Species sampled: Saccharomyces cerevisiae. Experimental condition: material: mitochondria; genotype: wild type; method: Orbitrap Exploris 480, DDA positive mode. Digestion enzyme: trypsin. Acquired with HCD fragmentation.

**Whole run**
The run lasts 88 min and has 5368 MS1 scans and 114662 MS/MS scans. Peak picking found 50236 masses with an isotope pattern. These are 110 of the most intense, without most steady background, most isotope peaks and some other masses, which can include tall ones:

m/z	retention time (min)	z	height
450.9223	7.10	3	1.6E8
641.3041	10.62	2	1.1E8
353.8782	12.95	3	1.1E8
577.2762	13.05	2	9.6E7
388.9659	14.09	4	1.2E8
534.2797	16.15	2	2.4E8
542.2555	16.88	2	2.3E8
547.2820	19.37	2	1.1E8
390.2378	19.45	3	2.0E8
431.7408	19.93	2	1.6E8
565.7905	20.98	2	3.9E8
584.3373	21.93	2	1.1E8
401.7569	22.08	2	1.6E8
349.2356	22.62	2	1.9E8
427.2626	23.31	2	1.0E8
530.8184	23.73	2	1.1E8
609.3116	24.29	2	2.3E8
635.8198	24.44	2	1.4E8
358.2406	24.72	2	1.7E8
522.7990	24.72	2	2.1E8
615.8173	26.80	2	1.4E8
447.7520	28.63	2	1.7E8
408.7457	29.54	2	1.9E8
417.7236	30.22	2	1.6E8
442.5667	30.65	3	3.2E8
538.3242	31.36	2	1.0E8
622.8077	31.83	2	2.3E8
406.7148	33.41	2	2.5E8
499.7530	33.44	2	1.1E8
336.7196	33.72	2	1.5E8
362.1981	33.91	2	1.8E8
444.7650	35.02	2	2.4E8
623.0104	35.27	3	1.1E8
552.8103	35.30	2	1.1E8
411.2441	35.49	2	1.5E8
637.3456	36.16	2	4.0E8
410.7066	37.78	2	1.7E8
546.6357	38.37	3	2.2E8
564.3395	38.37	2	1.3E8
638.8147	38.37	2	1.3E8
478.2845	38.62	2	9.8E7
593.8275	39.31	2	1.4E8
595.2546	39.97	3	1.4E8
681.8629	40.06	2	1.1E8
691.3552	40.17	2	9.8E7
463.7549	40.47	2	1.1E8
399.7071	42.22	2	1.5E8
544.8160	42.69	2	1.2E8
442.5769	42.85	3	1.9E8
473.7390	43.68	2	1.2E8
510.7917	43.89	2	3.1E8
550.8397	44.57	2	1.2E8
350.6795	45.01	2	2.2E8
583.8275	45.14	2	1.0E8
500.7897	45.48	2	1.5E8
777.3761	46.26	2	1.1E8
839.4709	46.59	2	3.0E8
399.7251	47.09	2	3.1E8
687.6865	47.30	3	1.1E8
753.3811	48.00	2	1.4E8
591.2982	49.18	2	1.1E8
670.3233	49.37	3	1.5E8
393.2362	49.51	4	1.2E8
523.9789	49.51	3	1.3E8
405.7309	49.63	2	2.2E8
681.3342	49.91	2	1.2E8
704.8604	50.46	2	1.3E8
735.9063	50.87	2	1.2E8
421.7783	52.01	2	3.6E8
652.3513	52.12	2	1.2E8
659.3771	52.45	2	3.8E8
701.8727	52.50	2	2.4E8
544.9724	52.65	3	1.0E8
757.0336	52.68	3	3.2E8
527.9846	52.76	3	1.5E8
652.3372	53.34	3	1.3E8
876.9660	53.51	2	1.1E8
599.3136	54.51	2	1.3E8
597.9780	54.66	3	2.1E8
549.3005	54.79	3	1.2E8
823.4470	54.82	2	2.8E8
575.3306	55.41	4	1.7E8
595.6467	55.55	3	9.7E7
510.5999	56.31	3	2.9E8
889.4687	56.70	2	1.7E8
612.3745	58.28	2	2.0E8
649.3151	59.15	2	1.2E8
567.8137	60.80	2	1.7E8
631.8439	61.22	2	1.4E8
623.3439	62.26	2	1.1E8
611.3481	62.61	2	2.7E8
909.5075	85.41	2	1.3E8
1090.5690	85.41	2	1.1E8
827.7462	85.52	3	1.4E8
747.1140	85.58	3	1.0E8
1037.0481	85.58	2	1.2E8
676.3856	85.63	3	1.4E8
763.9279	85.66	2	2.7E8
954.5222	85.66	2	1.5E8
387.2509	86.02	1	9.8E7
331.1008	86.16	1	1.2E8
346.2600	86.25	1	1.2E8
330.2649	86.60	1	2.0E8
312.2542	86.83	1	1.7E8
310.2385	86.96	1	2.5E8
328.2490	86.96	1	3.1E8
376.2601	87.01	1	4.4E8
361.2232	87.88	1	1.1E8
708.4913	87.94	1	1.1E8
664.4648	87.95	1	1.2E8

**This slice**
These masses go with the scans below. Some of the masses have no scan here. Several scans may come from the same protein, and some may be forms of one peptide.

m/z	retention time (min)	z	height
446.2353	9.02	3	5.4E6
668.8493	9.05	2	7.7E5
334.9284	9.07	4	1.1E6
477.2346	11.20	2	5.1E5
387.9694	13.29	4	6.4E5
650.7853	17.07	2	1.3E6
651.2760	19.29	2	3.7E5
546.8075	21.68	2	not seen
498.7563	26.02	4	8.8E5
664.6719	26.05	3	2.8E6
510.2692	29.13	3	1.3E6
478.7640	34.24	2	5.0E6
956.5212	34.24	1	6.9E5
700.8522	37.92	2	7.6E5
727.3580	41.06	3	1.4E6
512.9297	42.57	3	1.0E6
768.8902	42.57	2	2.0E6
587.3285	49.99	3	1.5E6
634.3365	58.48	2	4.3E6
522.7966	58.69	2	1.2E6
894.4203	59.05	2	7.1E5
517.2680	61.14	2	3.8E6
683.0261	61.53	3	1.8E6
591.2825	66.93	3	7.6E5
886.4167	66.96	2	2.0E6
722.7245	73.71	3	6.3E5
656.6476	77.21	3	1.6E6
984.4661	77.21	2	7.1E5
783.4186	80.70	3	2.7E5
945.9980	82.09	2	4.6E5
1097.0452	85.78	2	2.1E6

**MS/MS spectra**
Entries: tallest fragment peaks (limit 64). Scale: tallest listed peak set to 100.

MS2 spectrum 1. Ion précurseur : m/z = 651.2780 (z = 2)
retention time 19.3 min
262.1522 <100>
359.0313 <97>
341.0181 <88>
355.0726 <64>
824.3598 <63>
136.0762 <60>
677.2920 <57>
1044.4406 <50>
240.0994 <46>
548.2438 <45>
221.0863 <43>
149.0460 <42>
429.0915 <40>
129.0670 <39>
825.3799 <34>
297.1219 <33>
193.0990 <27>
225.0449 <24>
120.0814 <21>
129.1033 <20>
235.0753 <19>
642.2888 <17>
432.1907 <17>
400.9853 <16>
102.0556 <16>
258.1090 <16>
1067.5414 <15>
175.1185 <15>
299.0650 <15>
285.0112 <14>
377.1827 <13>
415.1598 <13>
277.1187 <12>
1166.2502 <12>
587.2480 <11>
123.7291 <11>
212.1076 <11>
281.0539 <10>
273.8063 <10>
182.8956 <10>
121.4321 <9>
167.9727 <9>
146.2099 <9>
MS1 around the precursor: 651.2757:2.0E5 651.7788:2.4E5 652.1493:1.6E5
Likeliest peptide: EQGYFEGNN(+0.98)SR [probable]
From: Mitochondrial inner membrane m-AAA protease component YTA12 (YTA12, P40341)
Fragment ions:
ion	m/z
y2	262.15
y7	824.36
imm(Y)	136.08
y6	677.29
y9	1044.44
b2-H2O	240.10
y5	548.24
b3-H2O	297.12
imm(F)	120.08
a1	102.06
b2	258.11
y1	175.12
y3	377.18
internal FE	277.12

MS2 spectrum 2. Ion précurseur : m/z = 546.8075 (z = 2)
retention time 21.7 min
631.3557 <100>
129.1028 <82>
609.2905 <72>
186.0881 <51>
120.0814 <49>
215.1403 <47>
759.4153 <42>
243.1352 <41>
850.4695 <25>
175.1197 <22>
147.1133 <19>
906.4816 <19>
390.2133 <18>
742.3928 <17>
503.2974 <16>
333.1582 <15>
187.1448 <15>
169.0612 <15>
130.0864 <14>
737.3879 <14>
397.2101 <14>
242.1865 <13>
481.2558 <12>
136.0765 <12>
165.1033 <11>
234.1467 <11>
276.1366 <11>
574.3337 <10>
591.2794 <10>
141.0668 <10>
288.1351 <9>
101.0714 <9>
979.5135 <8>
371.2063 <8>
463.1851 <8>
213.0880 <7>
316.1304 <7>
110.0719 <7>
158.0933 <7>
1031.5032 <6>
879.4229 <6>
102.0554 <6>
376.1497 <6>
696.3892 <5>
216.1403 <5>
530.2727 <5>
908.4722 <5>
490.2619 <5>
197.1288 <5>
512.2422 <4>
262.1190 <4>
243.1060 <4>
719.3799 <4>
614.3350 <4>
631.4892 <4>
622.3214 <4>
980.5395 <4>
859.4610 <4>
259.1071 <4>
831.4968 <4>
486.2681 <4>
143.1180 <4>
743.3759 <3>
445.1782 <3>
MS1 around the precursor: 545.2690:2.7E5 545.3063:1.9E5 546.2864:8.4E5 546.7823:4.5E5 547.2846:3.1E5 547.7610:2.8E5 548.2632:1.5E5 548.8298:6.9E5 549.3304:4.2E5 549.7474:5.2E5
Likeliest peptide: LELKPDYSK [probable]
From: Mitochondrial import receptor subunit TOM70 (TOM70, P07213)
Fragment ions:
ion	m/z
y1-H2O	129.10
y5	609.29
a2	215.14
b2	243.14
y7	850.47
y1	147.11
y1-NH3	130.09
y6	737.39
y3	397.21
y8-H2O^2	481.26
imm(Y)	136.08
y2	234.15
y5-H2O	591.28
y8	979.51
internal PDYS	463.19
imm(E)	102.06
internal PDY	376.15
b6	696.39
y8^2	490.26
y4	512.24
y6-H2O	719.38
b7	859.46

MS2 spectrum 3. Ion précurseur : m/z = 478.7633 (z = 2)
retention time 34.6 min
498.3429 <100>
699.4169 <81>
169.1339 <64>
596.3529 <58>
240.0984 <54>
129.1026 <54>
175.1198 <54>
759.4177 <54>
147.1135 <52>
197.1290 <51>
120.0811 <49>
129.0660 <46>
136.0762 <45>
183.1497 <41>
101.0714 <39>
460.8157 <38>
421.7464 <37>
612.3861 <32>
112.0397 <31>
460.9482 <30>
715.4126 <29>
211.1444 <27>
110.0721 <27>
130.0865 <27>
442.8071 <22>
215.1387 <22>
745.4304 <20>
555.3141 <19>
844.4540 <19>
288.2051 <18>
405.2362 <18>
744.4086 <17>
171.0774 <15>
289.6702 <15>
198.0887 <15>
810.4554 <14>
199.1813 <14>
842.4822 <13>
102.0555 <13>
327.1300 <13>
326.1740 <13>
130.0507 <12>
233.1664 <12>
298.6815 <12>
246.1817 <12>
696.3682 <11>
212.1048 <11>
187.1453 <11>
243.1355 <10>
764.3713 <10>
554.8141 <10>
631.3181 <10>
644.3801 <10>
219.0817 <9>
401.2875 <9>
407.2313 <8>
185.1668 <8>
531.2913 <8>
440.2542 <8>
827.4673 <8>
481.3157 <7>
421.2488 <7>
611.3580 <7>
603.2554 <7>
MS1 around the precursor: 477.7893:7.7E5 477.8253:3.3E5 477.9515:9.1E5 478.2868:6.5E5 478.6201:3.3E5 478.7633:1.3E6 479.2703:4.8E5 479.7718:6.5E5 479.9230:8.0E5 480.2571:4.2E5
Likeliest peptide: (+42.01)-SQSNPILR [confident]
From: Mitochondrial import receptor subunit TOM20 (TOM20, P35180)
Fragment ions:
ion	m/z
y4	498.34
y6	699.42
b2-H2O	240.10
y1	175.12
imm(Q)	101.07
y5	612.39
y2	288.21
y7-H2O^2	405.24
y7-NH3	810.46
a1	102.06
b3-H2O	327.13
b1	130.05
y3	401.29
y4-NH3	481.32

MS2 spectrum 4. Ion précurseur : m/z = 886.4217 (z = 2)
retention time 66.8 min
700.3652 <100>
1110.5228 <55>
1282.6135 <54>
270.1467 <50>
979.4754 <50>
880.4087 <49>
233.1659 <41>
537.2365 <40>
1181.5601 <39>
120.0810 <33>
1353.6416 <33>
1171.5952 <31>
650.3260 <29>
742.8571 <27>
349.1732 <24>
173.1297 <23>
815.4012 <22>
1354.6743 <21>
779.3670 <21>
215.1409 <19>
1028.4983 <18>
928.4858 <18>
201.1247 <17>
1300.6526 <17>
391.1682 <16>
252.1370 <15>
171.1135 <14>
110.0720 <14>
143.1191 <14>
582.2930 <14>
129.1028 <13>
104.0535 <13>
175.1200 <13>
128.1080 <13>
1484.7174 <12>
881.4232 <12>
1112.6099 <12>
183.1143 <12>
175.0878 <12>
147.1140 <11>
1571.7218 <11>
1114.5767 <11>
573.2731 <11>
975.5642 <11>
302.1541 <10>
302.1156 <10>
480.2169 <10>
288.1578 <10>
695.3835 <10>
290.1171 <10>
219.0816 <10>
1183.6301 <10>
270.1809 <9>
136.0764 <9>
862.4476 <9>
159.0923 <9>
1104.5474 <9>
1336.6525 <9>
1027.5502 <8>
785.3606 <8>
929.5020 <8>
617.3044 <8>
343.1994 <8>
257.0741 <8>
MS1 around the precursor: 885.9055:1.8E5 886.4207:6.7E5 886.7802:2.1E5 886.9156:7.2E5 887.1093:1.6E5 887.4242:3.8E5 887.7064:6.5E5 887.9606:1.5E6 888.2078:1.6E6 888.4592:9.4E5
Likeliest peptide: VTSMATAMVTELGMSDK [confident]
From: Mitochondrial inner membrane m-AAA protease component YTA12 (YTA12, P40341)
Fragment ions:
ion	m/z
y10	1110.52
y12	1282.61
b3-H2O	270.15
y9	979.48
y8	880.41
y5	537.24
y11	1181.56
y13	1353.64
y6	650.33
y14^2	742.86
y3	349.17
a2	173.13
y7	779.37
b2	201.12
internal TSMA	391.17
internal LG	171.11
internal LG-CO	143.12
y1-H2O	129.10
imm(M)	104.05
b2-H2O	183.11
y1	147.11
y15	1571.72
b6-H2O	573.27
internal AMV	302.15
y4	480.22
b3	288.16
internal SMA	290.12
internal SM	219.08

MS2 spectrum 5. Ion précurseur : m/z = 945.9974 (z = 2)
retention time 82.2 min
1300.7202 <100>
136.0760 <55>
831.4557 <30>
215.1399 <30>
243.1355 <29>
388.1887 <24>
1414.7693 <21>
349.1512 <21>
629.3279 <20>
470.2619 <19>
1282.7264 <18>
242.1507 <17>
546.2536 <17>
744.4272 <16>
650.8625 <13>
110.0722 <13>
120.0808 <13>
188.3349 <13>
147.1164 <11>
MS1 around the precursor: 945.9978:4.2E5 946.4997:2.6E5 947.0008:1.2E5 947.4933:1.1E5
Likeliest peptide: ELYANPTSALSQLLNEK [probable]
From: ATP-dependent permease MDL2, mitochondrial (MDL2, P33311)
Fragment ions:
ion	m/z
y12	1300.72
imm(Y)	136.08
y7	831.46
a2	215.14
b2	243.14
b3-H2O	388.19
y13	1414.77
internal YAN	349.15
internal LLNE	470.26
internal QL	242.15
y6	744.43
y12^2	650.86
y1	147.12

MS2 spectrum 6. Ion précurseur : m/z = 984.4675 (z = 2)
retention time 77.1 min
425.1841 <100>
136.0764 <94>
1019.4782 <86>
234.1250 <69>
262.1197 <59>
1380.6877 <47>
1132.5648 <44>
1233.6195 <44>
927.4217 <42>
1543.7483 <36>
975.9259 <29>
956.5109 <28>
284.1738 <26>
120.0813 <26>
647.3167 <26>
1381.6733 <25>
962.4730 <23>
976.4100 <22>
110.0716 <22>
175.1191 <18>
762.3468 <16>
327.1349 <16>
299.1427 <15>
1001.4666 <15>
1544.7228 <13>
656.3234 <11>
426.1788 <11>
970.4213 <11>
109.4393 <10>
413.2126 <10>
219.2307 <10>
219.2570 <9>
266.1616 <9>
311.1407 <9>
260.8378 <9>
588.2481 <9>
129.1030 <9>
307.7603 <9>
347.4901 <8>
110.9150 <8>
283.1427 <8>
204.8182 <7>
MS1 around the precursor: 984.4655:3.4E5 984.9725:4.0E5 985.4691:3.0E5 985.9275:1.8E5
Likeliest peptide: NFYYFTIGSIDSFEHK [confident]
From: Mitochondrial inner membrane m-AAA protease component YTA12 (YTA12, P40341)
Fragment ions:
ion	m/z
b3	425.18
imm(Y)	136.08
y9	1019.48
a2	234.13
b2	262.12
y12	1380.69
y10	1132.56
y11	1233.62
y13	1543.75
y2	284.17
imm(F)	120.08
y5	647.32
y8	962.47
imm(H)	110.07
y6	762.35
internal YY	327.13
internal YY-CO	299.14
y9-H2O	1001.47
y3	413.21
y2-H2O	266.16
internal FY	311.14
b4	588.25
y1-H2O	129.10

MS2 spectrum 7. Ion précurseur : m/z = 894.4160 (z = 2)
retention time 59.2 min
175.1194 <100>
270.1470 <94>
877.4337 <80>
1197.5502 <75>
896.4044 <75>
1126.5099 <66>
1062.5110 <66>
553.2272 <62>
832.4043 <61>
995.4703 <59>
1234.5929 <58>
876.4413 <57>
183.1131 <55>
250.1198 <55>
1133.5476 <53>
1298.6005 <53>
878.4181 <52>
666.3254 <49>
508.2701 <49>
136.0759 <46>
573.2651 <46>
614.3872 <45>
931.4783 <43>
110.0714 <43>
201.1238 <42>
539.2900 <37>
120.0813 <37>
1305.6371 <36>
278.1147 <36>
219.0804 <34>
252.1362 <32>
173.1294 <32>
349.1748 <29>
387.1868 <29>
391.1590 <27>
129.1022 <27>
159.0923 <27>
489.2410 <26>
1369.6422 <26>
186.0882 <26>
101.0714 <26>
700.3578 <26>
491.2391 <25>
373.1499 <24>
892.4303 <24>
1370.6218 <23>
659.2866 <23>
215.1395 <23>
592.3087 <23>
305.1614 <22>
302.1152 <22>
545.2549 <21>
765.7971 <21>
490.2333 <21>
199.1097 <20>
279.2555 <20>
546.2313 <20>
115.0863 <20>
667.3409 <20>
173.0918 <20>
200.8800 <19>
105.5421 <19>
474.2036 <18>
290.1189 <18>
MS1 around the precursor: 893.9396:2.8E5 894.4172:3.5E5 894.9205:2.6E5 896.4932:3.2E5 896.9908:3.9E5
Relative to scan 4, the neutral mass is about 15.99 Da heavier. The peaks in common include scan 4's b2 and y3. Moved by the same mass: that scan's y5 to 553.23, y6 to 666.33, y8 to 896.40, y9 to 995.47, y10 to 1126.51.
Likeliest peptide: VTSMATAMVTELGM(+15.99)SDK [confident]
From: Mitochondrial inner membrane m-AAA protease component YTA12 (YTA12, P40341)
Fragment ions:
ion	m/z
b3-H2O	270.15
y11	1197.55
y8	896.40
y10	1126.51
y10-CH4SO	1062.51
y5	553.23
y8-CH4SO	832.40
y9	995.47
y12-CH4SO	1234.59
b2-H2O	183.11
y11-CH4SO	1133.55
y12	1298.60
y6	666.33
b6-H2O	573.27
y9-CH4SO	931.48
b2	201.12
y13-CH4SO	1305.64
a2	173.13
y3	349.17
y1-H2O	129.10
y9-H2O^2	489.24
y13	1369.64
b9	892.43
b5	490.23
internal SMA	290.12

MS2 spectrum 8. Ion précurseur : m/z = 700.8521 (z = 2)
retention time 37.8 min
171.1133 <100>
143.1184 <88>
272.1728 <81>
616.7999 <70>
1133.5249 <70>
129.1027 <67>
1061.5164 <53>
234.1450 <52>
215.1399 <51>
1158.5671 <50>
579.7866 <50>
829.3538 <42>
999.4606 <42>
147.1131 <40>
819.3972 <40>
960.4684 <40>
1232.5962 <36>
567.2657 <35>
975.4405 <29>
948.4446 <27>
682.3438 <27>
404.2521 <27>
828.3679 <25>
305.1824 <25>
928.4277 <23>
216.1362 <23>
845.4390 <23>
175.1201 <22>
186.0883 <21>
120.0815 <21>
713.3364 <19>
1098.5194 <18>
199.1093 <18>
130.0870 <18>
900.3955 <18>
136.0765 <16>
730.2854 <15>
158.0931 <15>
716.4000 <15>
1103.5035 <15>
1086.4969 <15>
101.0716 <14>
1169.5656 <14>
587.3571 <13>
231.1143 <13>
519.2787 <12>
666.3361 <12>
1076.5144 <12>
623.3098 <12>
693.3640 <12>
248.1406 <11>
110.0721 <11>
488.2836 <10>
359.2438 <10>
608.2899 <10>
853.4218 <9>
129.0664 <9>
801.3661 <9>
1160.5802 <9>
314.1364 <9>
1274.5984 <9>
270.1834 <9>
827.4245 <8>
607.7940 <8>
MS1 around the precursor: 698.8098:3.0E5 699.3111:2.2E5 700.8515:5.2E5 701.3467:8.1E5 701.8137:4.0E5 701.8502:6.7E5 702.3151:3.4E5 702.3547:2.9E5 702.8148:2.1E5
Likeliest peptide: EIPTDEEVEAIR [confident]
From: Mitochondrial inner membrane m-AAA protease component YTA12 (YTA12, P40341)
Fragment ions:
ion	m/z
y9	1061.52
a2	215.14
y10	1158.57
y10^2	579.79
y8	960.47
y7	845.44
y1	175.12
y1-NH3	158.09
y6	716.40
y5	587.36
y4	488.28
y3	359.24
internal PTD	314.14
y7-H2O	827.42

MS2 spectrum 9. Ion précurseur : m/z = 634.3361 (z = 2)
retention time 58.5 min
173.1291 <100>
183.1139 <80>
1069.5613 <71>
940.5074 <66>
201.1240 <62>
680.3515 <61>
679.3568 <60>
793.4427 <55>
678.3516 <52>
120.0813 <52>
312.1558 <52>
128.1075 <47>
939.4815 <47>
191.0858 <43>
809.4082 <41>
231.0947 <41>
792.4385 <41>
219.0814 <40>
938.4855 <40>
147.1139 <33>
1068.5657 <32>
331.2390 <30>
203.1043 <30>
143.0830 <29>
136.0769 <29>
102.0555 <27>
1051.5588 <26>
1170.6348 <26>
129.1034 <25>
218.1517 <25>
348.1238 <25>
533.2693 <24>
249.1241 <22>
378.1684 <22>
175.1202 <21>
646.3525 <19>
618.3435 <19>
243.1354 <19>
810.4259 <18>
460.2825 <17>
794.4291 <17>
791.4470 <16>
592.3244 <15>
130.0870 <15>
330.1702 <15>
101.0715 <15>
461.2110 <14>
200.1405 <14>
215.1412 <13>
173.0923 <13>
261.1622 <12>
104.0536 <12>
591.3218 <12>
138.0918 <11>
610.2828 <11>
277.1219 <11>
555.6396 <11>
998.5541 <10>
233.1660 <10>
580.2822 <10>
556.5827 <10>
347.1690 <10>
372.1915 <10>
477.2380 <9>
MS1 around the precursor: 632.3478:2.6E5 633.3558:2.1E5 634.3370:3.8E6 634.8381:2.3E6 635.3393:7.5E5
Likeliest peptide: VTEFLSMELAK [confident]
From: Mitochondrial import receptor subunit TOM20 (TOM20, P35180)
Fragment ions:
ion	m/z
a2	173.13
b2-H2O	183.11
b2	201.12
y6	678.35
imm(F)	120.08
b3-H2O	312.16
y8 M+1	939.48
y8	938.49
y1	147.11
y3	331.24
imm(E)	102.06
y1-H2O	129.10
y2	218.15
internal SME	348.12
internal TEF	378.17
y4	460.28
y7	791.45
y1-NH3	130.09
b3	330.17
internal LSME	461.21
y2-H2O	200.14
imm(M)	104.05
y5	591.32
b4	477.24

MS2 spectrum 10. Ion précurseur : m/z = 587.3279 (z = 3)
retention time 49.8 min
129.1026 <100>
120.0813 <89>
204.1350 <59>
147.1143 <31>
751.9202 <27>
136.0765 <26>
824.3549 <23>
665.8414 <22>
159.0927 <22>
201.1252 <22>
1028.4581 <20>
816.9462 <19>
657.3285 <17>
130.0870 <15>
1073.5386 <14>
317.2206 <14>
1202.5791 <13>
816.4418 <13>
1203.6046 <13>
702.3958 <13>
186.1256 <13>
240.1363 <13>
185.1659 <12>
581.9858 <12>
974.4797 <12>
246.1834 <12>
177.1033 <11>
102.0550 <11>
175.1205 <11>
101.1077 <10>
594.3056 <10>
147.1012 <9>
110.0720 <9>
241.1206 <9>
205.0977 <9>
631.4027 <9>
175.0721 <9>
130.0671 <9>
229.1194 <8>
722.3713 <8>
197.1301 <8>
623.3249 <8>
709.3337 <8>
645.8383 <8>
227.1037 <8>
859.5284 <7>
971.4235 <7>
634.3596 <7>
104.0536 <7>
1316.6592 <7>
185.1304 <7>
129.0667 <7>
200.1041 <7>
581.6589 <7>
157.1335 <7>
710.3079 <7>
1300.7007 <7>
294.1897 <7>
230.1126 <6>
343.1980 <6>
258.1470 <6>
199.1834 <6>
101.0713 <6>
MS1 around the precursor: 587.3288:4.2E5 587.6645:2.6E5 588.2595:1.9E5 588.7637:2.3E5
Likeliest peptide: KEVLTREDMIDLLGK [confident]
From: Mitochondrial inner membrane m-AAA protease component YTA12 (YTA12, P40341)
Fragment ions:
ion	m/z
y1-H2O	129.10
y2	204.14
y1	147.11
y13^2	751.92
b11^2	665.84
y14^2 M+1	816.95
b11-NH3^2	657.33
y1-NH3	130.09
y3	317.22
y14^2	816.44
y12^2	702.40
y2-H2O	186.13
b2-H2O	240.14
imm(E)	102.06
a1	101.11
b2-NH3	241.12
y11^2	645.84
imm(M)	104.05
prec-NH3^3	581.66
b2	258.15

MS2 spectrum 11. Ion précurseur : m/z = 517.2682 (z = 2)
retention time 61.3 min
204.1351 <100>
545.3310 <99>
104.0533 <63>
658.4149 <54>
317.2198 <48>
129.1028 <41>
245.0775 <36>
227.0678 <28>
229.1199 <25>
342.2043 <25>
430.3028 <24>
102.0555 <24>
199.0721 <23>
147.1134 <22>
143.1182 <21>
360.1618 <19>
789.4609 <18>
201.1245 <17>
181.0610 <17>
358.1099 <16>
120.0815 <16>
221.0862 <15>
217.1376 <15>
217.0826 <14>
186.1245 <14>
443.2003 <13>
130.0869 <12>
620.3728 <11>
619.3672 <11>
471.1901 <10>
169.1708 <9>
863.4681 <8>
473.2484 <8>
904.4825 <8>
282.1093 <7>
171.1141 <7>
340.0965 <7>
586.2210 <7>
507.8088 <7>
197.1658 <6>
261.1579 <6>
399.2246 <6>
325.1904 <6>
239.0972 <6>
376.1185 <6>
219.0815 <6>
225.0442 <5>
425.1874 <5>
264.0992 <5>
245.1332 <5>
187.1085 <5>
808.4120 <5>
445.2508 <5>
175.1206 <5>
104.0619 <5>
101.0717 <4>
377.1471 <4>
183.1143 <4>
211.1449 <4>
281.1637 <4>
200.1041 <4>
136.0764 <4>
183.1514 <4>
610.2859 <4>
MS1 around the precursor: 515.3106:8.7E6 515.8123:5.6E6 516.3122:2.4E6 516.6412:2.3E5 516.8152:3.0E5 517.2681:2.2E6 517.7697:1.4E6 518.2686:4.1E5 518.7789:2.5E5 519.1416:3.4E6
Relative to scan 10, the neutral mass is about 726.44 Da lighter. Recurring here: scan 10's y1, y2 and y3.
Likeliest peptide: EDMIDLLGK [confident]
From: Mitochondrial inner membrane m-AAA protease component YTA12 (YTA12, P40341)
Fragment ions:
ion	m/z
y2	204.14
y5	545.33
imm(M)	104.05
y6	658.41
y3	317.22
y1-H2O	129.10
b2	245.08
b2-H2O	227.07
internal ID	229.12
internal IDL	342.20
y4	430.30
a1	102.06
y1	147.11
internal LG-CO	143.12
internal DMI	360.16
y7	789.46
internal ID-CO	201.12
b3-H2O	358.11
internal MI-CO	217.14
a2	217.08
y2-H2O	186.12
y1-NH3	130.09
b4-H2O	471.19
y8	904.48
internal LG	171.11
b5-H2O	586.22
internal DLLG	399.22
b3	376.12
internal MI	245.13
y2-NH3	187.11

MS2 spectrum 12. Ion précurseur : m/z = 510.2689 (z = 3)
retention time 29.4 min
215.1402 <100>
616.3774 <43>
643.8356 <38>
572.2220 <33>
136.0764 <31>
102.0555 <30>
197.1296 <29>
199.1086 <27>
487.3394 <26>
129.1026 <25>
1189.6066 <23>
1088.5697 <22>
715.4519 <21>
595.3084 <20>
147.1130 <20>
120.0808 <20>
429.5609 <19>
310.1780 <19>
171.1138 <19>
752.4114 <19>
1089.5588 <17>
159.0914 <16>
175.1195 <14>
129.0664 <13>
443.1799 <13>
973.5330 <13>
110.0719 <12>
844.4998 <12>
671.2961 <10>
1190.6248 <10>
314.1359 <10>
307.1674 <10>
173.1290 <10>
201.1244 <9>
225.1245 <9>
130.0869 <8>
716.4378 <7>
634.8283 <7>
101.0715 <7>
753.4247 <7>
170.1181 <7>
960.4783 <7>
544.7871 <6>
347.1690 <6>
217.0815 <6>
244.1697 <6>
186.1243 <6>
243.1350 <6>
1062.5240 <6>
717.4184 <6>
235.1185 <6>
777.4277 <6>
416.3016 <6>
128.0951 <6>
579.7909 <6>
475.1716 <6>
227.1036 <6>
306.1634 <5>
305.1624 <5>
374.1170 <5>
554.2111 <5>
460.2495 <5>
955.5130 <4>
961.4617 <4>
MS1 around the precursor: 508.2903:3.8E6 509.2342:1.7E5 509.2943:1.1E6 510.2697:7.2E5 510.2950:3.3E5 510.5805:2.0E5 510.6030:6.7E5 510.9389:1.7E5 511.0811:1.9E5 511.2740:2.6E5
Relative to scan 8, this peptide measures about 128.10 Da heavier. Shifted by that mass: that scan's y3 to 487.34 (y4 here), y4 to 616.38 (y5 here), y5 to 715.45 (y6 here), y6 to 844.50 (y7 here), y7 to 973.53 (y8 here).
Likeliest peptide: EIPTDEEVEAIRK [confident]
From: Mitochondrial inner membrane m-AAA protease component YTA12 (YTA12, P40341)
Fragment ions:
ion	m/z
a2	215.14
y5	616.38
y11^2	643.84
internal PTDEE	572.22
a1	102.06
internal PT	199.11
y4	487.34
y1-H2O	129.10
y10	1189.61
y9	1088.57
y6	715.45
y10^2	595.31
y1	147.11
y11^3	429.56
internal PT-CO	171.11
internal PTDE	443.18
y8	973.53
y7	844.50
internal PTD	314.14
b2-H2O	225.12
y1-NH3	130.09
y11-H2O^2	634.83
y9^2	544.79
internal TD	217.08
y4^2	244.17
b2	243.14
y3	416.30
internal TDEE	475.17
y8-H2O	955.51

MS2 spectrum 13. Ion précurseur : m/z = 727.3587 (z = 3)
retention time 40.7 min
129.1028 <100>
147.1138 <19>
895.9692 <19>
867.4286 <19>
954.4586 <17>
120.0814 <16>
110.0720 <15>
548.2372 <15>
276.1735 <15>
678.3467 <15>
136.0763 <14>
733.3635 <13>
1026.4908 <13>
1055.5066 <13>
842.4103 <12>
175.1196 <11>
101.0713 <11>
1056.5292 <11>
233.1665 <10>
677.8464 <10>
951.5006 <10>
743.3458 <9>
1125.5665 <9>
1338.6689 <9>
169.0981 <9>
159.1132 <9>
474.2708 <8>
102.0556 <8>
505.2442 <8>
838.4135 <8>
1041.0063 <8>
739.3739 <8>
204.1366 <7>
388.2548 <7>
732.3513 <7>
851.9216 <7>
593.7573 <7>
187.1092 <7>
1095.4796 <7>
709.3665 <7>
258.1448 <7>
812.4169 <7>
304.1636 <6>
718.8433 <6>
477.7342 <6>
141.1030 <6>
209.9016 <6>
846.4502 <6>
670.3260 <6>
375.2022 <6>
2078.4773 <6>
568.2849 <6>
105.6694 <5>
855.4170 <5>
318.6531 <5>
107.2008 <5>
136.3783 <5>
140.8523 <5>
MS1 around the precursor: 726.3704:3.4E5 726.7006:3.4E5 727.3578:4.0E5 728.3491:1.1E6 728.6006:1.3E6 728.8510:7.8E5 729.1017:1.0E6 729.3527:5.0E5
Likeliest peptide: VSEELHFPSVTSGASDDFKK [probable]
From: Mitochondrial inner membrane m-AAA protease component YTA12 (YTA12, P40341)
Fragment ions:
ion	m/z
y1-H2O	129.10
y1	147.11
y8	867.43
y9	954.46
imm(F)	120.08
imm(H)	110.07
b9	1026.49
y10	1055.51
b7	842.41
b10	1125.57
y13	1338.67
b2-H2O	169.10
a2	159.11
imm(E)	102.06
y19^2	1041.01
y6	739.37
b2	187.11
y9^2	477.73

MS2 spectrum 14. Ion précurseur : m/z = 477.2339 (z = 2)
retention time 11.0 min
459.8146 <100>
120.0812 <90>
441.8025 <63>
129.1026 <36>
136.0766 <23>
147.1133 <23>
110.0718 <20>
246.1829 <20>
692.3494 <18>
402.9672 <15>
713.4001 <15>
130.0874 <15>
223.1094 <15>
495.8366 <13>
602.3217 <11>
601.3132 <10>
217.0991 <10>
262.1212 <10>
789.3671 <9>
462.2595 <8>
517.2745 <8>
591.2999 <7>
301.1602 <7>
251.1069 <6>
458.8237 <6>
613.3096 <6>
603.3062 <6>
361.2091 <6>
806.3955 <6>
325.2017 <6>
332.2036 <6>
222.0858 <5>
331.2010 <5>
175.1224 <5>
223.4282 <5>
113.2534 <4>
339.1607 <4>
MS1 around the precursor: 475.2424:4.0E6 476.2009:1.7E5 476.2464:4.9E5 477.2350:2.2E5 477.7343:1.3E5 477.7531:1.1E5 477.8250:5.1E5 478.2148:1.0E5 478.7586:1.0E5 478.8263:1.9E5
Likeliest peptide: FNTETDVK [confident]
From: Mitochondrial inner membrane m-AAA protease component YTA12 (YTA12, P40341)
Fragment ions:
ion	m/z
imm(F)	120.08
y1-H2O	129.10
y1	147.11
y2	246.18
y6	692.35
y1-NH3	130.09
b2	262.12
y7-NH3	789.37
y4	462.26
y5	591.30
y3	361.21
y7	806.40

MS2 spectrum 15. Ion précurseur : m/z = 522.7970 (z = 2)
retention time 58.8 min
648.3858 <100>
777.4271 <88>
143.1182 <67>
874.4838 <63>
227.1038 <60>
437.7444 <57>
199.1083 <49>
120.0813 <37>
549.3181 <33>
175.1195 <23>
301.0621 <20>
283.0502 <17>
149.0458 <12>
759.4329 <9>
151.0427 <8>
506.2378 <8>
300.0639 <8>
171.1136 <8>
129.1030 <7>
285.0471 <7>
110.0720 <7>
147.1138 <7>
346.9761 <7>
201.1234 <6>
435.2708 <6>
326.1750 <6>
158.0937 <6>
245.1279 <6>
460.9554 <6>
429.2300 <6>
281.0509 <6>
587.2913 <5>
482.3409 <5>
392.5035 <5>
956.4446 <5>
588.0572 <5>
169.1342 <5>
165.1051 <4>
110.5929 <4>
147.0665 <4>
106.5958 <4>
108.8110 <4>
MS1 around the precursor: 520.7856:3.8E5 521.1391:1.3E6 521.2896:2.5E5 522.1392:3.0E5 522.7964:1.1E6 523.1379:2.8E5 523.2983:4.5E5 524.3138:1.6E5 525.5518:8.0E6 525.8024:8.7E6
Likeliest peptide: GLPEVNFLR [confident]
From: Protein MSS18 (MSS18, P08593)
Fragment ions:
ion	m/z
y5	648.39
y6	777.43
a2	143.12
y7	874.48
internal PE	227.10
y7^2	437.74
internal PE-CO	199.11
imm(F)	120.08
y4	549.32
y1	175.12
b2	171.11
y3	435.27
internal PEV	326.18
y1-NH3	158.09
y7-NH3^2	429.23

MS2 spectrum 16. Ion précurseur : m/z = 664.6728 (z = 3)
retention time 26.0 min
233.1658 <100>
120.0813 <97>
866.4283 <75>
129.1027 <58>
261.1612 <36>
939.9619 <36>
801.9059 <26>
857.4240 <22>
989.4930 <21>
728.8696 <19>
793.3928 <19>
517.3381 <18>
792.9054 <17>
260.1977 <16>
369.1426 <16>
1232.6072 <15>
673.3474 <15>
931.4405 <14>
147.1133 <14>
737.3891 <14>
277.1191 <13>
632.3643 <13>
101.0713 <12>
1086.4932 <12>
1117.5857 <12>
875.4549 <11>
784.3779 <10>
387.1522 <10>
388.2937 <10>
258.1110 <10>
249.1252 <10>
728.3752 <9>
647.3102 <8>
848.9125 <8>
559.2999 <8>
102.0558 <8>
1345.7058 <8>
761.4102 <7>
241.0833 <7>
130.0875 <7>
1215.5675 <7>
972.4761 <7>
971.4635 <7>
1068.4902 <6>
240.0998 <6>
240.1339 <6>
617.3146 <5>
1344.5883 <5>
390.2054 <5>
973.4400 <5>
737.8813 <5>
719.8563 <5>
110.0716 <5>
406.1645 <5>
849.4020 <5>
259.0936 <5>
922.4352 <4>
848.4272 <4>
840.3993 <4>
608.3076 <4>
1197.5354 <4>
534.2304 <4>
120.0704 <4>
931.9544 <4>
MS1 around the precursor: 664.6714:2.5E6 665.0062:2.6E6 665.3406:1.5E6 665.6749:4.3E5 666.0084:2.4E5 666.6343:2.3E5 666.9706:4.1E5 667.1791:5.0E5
Likeliest peptide: LFEEQLDKNNEDEKLK [confident]
From: Mitochondrial import receptor subunit TOM70 (TOM70, P07213)
Fragment ions:
ion	m/z
a2	233.17
imm(F)	120.08
y14^2	866.43
y1-H2O	129.10
b2	261.16
y15^2	939.96
y13^2	801.91
y8	989.49
y12-NH3^2	728.87
y13-NH3^2	793.39
y4	517.34
y13-H2O^2	792.91
y2	260.20
internal EEQ-H2O	369.14
y10	1232.61
y11^2	673.35
y15-NH3^2	931.44
y1	147.11
y12^2	737.39
internal FE	277.12
y5	632.36
imm(Q)	101.07
y9	1117.59
y7	875.45
internal EEQ	387.15
y3	388.29
internal EQ	258.11
internal FE-CO	249.13
y12-H2O^2	728.38
b5	647.31
y9^2	559.30
imm(E)	102.06
y11	1345.71
y6	761.41
internal EE-H2O	241.08
y1-NH3	130.09
y8-NH3	972.48
internal EQ-H2O	240.10
b3	390.21
internal FEE	406.16
internal EE	259.09
y10-NH3^2	608.31

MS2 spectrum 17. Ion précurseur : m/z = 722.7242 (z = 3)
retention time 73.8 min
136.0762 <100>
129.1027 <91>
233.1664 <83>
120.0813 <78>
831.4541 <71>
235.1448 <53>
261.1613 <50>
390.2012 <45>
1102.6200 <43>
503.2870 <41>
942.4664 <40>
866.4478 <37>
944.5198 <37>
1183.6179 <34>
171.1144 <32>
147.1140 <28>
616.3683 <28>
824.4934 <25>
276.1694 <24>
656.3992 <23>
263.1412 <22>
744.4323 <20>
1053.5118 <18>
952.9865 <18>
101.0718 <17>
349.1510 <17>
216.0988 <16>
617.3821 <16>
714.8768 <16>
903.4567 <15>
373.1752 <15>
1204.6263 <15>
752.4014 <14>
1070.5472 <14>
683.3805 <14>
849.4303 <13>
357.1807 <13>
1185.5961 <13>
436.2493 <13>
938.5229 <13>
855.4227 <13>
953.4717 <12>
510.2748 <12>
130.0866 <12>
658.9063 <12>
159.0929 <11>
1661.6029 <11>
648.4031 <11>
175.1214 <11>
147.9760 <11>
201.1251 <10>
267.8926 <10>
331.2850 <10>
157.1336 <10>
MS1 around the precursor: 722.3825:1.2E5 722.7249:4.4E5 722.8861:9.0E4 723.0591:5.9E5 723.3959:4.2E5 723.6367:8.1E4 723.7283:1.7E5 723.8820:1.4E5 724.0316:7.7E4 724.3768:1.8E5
Compared with scan 5, this peptide measures about 275.17 Da heavier. The peaks in common include scan 5's y1, y6 and y7.
Likeliest peptide: FKELYANPTSALSQLLNEK [confident]
From: ATP-dependent permease MDL2, mitochondrial (MDL2, P33311)
Fragment ions:
ion	m/z
imm(Y)	136.08
y1-H2O	129.10
imm(F)	120.08
y7	831.45
y3	390.20
y10	1102.62
y4	503.29
b7	866.45
y1	147.11
y5	616.37
b2	276.17
y6	744.43
imm(Q)	101.07
internal YAN	349.15
y3-NH3	373.18
b6	752.40
b7-NH3	849.43
internal LNE	357.18
y1-NH3	130.09

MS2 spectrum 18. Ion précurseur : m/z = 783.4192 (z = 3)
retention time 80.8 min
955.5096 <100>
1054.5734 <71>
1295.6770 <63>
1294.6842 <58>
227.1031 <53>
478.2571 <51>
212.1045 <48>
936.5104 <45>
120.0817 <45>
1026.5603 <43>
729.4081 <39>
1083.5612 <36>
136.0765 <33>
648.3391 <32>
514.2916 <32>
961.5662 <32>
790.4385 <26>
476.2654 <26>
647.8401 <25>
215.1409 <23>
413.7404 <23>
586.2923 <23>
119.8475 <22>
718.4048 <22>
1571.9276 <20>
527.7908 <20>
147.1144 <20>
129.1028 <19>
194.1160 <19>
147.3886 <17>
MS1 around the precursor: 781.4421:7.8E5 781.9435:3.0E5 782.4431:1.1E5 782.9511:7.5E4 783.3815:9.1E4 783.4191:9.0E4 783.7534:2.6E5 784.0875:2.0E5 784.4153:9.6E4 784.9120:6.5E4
Likeliest peptide: RKFPEAPEVPNFFAEILTDK [probable]
From: Mitochondrial import receptor subunit TOM70 (TOM70, P07213)
Fragment ions:
ion	m/z
b8	955.51
b9	1054.57
y11 M+1	1295.68
y11	1294.68
internal PE	227.10
b8^2	478.26
internal PN	212.10
y8	936.51
imm(F)	120.08
b6	729.41
y9	1083.56
y11^2 M+1	648.34
y4	476.27
y11^2	647.84
internal LT	215.14
b7^2	413.74
y6	718.40
b9^2	527.79
y1	147.11
y1-H2O	129.10

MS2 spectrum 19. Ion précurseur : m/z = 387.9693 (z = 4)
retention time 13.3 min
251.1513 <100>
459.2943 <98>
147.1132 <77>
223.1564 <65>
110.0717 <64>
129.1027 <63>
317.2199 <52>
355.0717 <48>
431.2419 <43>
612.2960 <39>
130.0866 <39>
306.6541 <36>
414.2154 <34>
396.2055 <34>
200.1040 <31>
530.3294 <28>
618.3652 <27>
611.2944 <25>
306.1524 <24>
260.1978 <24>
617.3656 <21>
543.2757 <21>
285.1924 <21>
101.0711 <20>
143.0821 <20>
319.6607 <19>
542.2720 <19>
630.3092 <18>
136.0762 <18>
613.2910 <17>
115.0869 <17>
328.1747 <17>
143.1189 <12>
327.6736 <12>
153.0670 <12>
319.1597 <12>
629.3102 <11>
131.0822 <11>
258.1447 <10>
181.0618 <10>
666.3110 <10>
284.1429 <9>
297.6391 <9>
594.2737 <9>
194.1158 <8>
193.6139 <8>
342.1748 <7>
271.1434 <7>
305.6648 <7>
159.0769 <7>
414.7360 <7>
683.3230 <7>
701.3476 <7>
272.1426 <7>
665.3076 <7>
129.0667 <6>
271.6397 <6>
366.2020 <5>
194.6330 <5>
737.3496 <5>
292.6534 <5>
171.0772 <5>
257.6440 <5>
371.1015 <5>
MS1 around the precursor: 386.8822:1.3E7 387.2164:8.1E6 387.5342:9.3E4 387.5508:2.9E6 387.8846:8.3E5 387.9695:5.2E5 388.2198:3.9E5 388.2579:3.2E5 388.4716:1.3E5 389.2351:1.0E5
Likeliest peptide: HINIDKPELEGRK [probable]
From: Mitochondrial inner membrane m-AAA protease component YTA12 (YTA12, P40341)
Fragment ions:
ion	m/z
b2	251.15
y1	147.11
a2	223.16
imm(H)	110.07
y1-H2O	129.10
y1-NH3	130.09
y7^2	414.74
y6^2	366.20

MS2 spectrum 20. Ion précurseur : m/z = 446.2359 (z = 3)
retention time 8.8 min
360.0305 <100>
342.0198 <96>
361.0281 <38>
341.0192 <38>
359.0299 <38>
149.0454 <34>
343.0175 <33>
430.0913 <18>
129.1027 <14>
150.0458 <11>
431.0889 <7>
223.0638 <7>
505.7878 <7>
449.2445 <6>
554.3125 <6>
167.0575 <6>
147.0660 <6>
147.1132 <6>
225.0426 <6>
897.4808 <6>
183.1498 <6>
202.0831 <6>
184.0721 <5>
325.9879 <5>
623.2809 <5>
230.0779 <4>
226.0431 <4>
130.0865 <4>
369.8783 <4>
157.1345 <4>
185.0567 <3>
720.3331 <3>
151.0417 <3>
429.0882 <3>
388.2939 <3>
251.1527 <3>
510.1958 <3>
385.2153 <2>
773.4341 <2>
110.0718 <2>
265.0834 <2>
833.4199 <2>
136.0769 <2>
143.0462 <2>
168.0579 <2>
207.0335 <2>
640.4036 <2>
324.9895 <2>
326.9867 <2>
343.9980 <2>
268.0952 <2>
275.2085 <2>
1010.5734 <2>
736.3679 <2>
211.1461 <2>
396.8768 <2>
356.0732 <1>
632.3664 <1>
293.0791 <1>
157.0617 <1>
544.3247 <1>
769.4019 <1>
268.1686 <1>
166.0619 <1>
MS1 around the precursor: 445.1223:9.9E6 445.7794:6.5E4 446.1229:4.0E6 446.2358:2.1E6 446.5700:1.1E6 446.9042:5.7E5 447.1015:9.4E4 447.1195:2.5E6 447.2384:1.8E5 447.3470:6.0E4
Likeliest peptide: NDPLGAHEDIKK [probable]
From: Mitochondrial import receptor subunit TOM70 (TOM70, P07213)
Fragment ions:
ion	m/z
y1-H2O	129.10
y9^2	505.79
y8^2	449.24
y10^2	554.31
y1	147.11
y8	897.48
a2	202.08
b2	230.08
y1-NH3	130.09
y10^3	369.88
y3	388.29
y6^2	385.22
imm(H)	110.07
y2	275.21
y9	1010.57
y5	632.37

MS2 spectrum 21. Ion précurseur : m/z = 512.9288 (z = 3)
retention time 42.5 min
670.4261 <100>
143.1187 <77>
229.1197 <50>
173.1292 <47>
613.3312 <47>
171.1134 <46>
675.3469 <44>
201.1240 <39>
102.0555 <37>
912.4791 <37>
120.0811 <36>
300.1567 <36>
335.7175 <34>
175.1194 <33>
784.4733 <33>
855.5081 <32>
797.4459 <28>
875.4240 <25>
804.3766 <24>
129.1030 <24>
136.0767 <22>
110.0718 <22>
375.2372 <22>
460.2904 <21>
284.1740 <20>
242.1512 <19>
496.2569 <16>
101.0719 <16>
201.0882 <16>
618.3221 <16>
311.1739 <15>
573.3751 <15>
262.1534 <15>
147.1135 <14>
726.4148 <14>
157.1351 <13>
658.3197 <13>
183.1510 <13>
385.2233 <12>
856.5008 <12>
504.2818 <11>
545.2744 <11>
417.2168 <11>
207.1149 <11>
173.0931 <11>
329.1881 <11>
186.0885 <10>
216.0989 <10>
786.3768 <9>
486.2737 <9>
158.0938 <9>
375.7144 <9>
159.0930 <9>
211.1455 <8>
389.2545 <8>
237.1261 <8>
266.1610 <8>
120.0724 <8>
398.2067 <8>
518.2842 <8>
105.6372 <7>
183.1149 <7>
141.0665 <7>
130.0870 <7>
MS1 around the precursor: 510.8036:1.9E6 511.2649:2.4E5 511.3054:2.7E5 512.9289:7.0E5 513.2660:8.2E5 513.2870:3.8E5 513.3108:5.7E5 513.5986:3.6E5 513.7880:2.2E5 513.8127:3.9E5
Likeliest peptide: TVQSFVAEGNELSR [confident]
From: ATP-dependent permease MDL2, mitochondrial (MDL2, P33311)
Fragment ions:
ion	m/z
a2	173.13
y6	675.35
b2	201.12
imm(E)	102.06
imm(F)	120.08
internal VAE	300.16
y1	175.12
y8	875.42
y7	804.38
y3	375.24
imm(Q)	101.07
y5	618.32
b3-H2O	311.17
y2	262.15
y6-NH3	658.32
y4	504.28
b5-H2O	545.27
b3	329.19
y7-H2O	786.38
y4-H2O	486.27
y1-NH3	158.09
b4-H2O	398.21
b2-H2O	183.11

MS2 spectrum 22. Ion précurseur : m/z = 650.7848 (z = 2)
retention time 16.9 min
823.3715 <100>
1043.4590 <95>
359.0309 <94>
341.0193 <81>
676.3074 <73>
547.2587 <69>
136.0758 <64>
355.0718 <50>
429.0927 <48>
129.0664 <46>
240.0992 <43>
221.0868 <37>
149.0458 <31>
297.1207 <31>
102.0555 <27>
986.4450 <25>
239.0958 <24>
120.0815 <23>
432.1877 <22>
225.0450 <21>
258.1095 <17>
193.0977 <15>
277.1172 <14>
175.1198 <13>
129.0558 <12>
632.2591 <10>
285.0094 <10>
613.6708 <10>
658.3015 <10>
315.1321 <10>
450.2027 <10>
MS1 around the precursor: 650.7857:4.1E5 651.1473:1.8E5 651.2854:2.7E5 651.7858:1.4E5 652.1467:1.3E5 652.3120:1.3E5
Compared with scan 1, the neutral mass is about 0.99 Da lighter. Shared peaks include scan 1's b2 and y1. Shifted by that mass: scan 1's y5 to 547.26, y6 to 676.31, y7 to 823.37, y9 to 1043.46.
Likeliest peptide: EQGYFEGNNSR [confident]
From: Mitochondrial inner membrane m-AAA protease component YTA12 (YTA12, P40341)
Fragment ions:
ion	m/z
y7	823.37
y9	1043.46
y6	676.31
y5	547.26
imm(Y)	136.08
b2-H2O	240.10
b3-H2O	297.12
a1	102.06
y8	986.45
imm(F)	120.08
b2	258.11
internal FE	277.12
y1	175.12
y6-H2O	658.30
b3	315.13

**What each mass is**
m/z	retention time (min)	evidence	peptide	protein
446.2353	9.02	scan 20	NDPLGAHEDIKK	TOM70
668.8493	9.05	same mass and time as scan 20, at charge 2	NDPLGAHEDIKK	TOM70
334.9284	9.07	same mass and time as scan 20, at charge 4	NDPLGAHEDIKK	TOM70
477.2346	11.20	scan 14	FNTETDVK	YTA12
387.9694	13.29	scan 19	HINIDKPELEGRK	YTA12
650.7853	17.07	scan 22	EQGYFEGNNSR	YTA12
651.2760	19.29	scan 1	EQGYFEGNN(+0.98)SR	YTA12
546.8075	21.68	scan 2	LELKPDYSK	TOM70
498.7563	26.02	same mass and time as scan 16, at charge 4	LFEEQLDKNNEDEKLK	TOM70
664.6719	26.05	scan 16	LFEEQLDKNNEDEKLK	TOM70
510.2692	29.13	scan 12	EIPTDEEVEAIRK	YTA12
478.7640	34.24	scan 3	(+42.01)-SQSNPILR	TOM20
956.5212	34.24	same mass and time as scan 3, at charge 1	(+42.01)-SQSNPILR	TOM20
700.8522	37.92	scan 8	EIPTDEEVEAIR	YTA12
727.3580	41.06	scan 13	VSEELHFPSVTSGASDDFKK	YTA12
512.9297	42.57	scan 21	TVQSFVAEGNELSR	MDL2
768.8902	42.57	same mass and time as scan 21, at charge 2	TVQSFVAEGNELSR	MDL2
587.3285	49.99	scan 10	KEVLTREDMIDLLGK	YTA12
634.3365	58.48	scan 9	VTEFLSMELAK	TOM20
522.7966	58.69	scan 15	GLPEVNFLR	MSS18
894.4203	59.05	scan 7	VTSMATAMVTELGM(+15.99)SDK	YTA12
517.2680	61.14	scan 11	EDMIDLLGK	YTA12
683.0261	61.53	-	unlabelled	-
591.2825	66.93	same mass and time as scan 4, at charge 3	VTSMATAMVTELGMSDK	YTA12
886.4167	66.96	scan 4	VTSMATAMVTELGMSDK	YTA12
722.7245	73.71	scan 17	FKELYANPTSALSQLLNEK	MDL2
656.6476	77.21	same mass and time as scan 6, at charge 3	NFYYFTIGSIDSFEHK	YTA12
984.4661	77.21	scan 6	NFYYFTIGSIDSFEHK	YTA12
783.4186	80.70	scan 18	RKFPEAPEVPNFFAEILTDK	TOM70
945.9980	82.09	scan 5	ELYANPTSALSQLLNEK	MDL2
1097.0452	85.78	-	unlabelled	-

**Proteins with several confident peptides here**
- Scans 1, 4, 6, 7, 8, 10, 11, 12, 13, 14, 19 and 22: 10 peptides of Mitochondrial inner membrane m-AAA protease component YTA12 (YTA12, P40341). These scans cover residues 63-75, 142-152, 250-265, 337-344, 513-525, 673-709 and 771-785 of its 825 residues.
- Scans 2, 16, 18 and 20: 4 peptides of Mitochondrial import receptor subunit TOM70 (TOM70, P07213). These scans cover residues 159-167, 311-326, 344-355 and 459-478 of its 617 residues.
- Scans 3 and 9: 2 peptides of Mitochondrial import receptor subunit TOM20 (TOM20, P35180). These scans cover residues 2-9 and 69-79 of its 183 residues.
- Scans 5, 17 and 21: 3 peptides of ATP-dependent permease MDL2, mitochondrial (MDL2, P33311). These scans cover residues 319-332 and 670-688 of its 773 residues.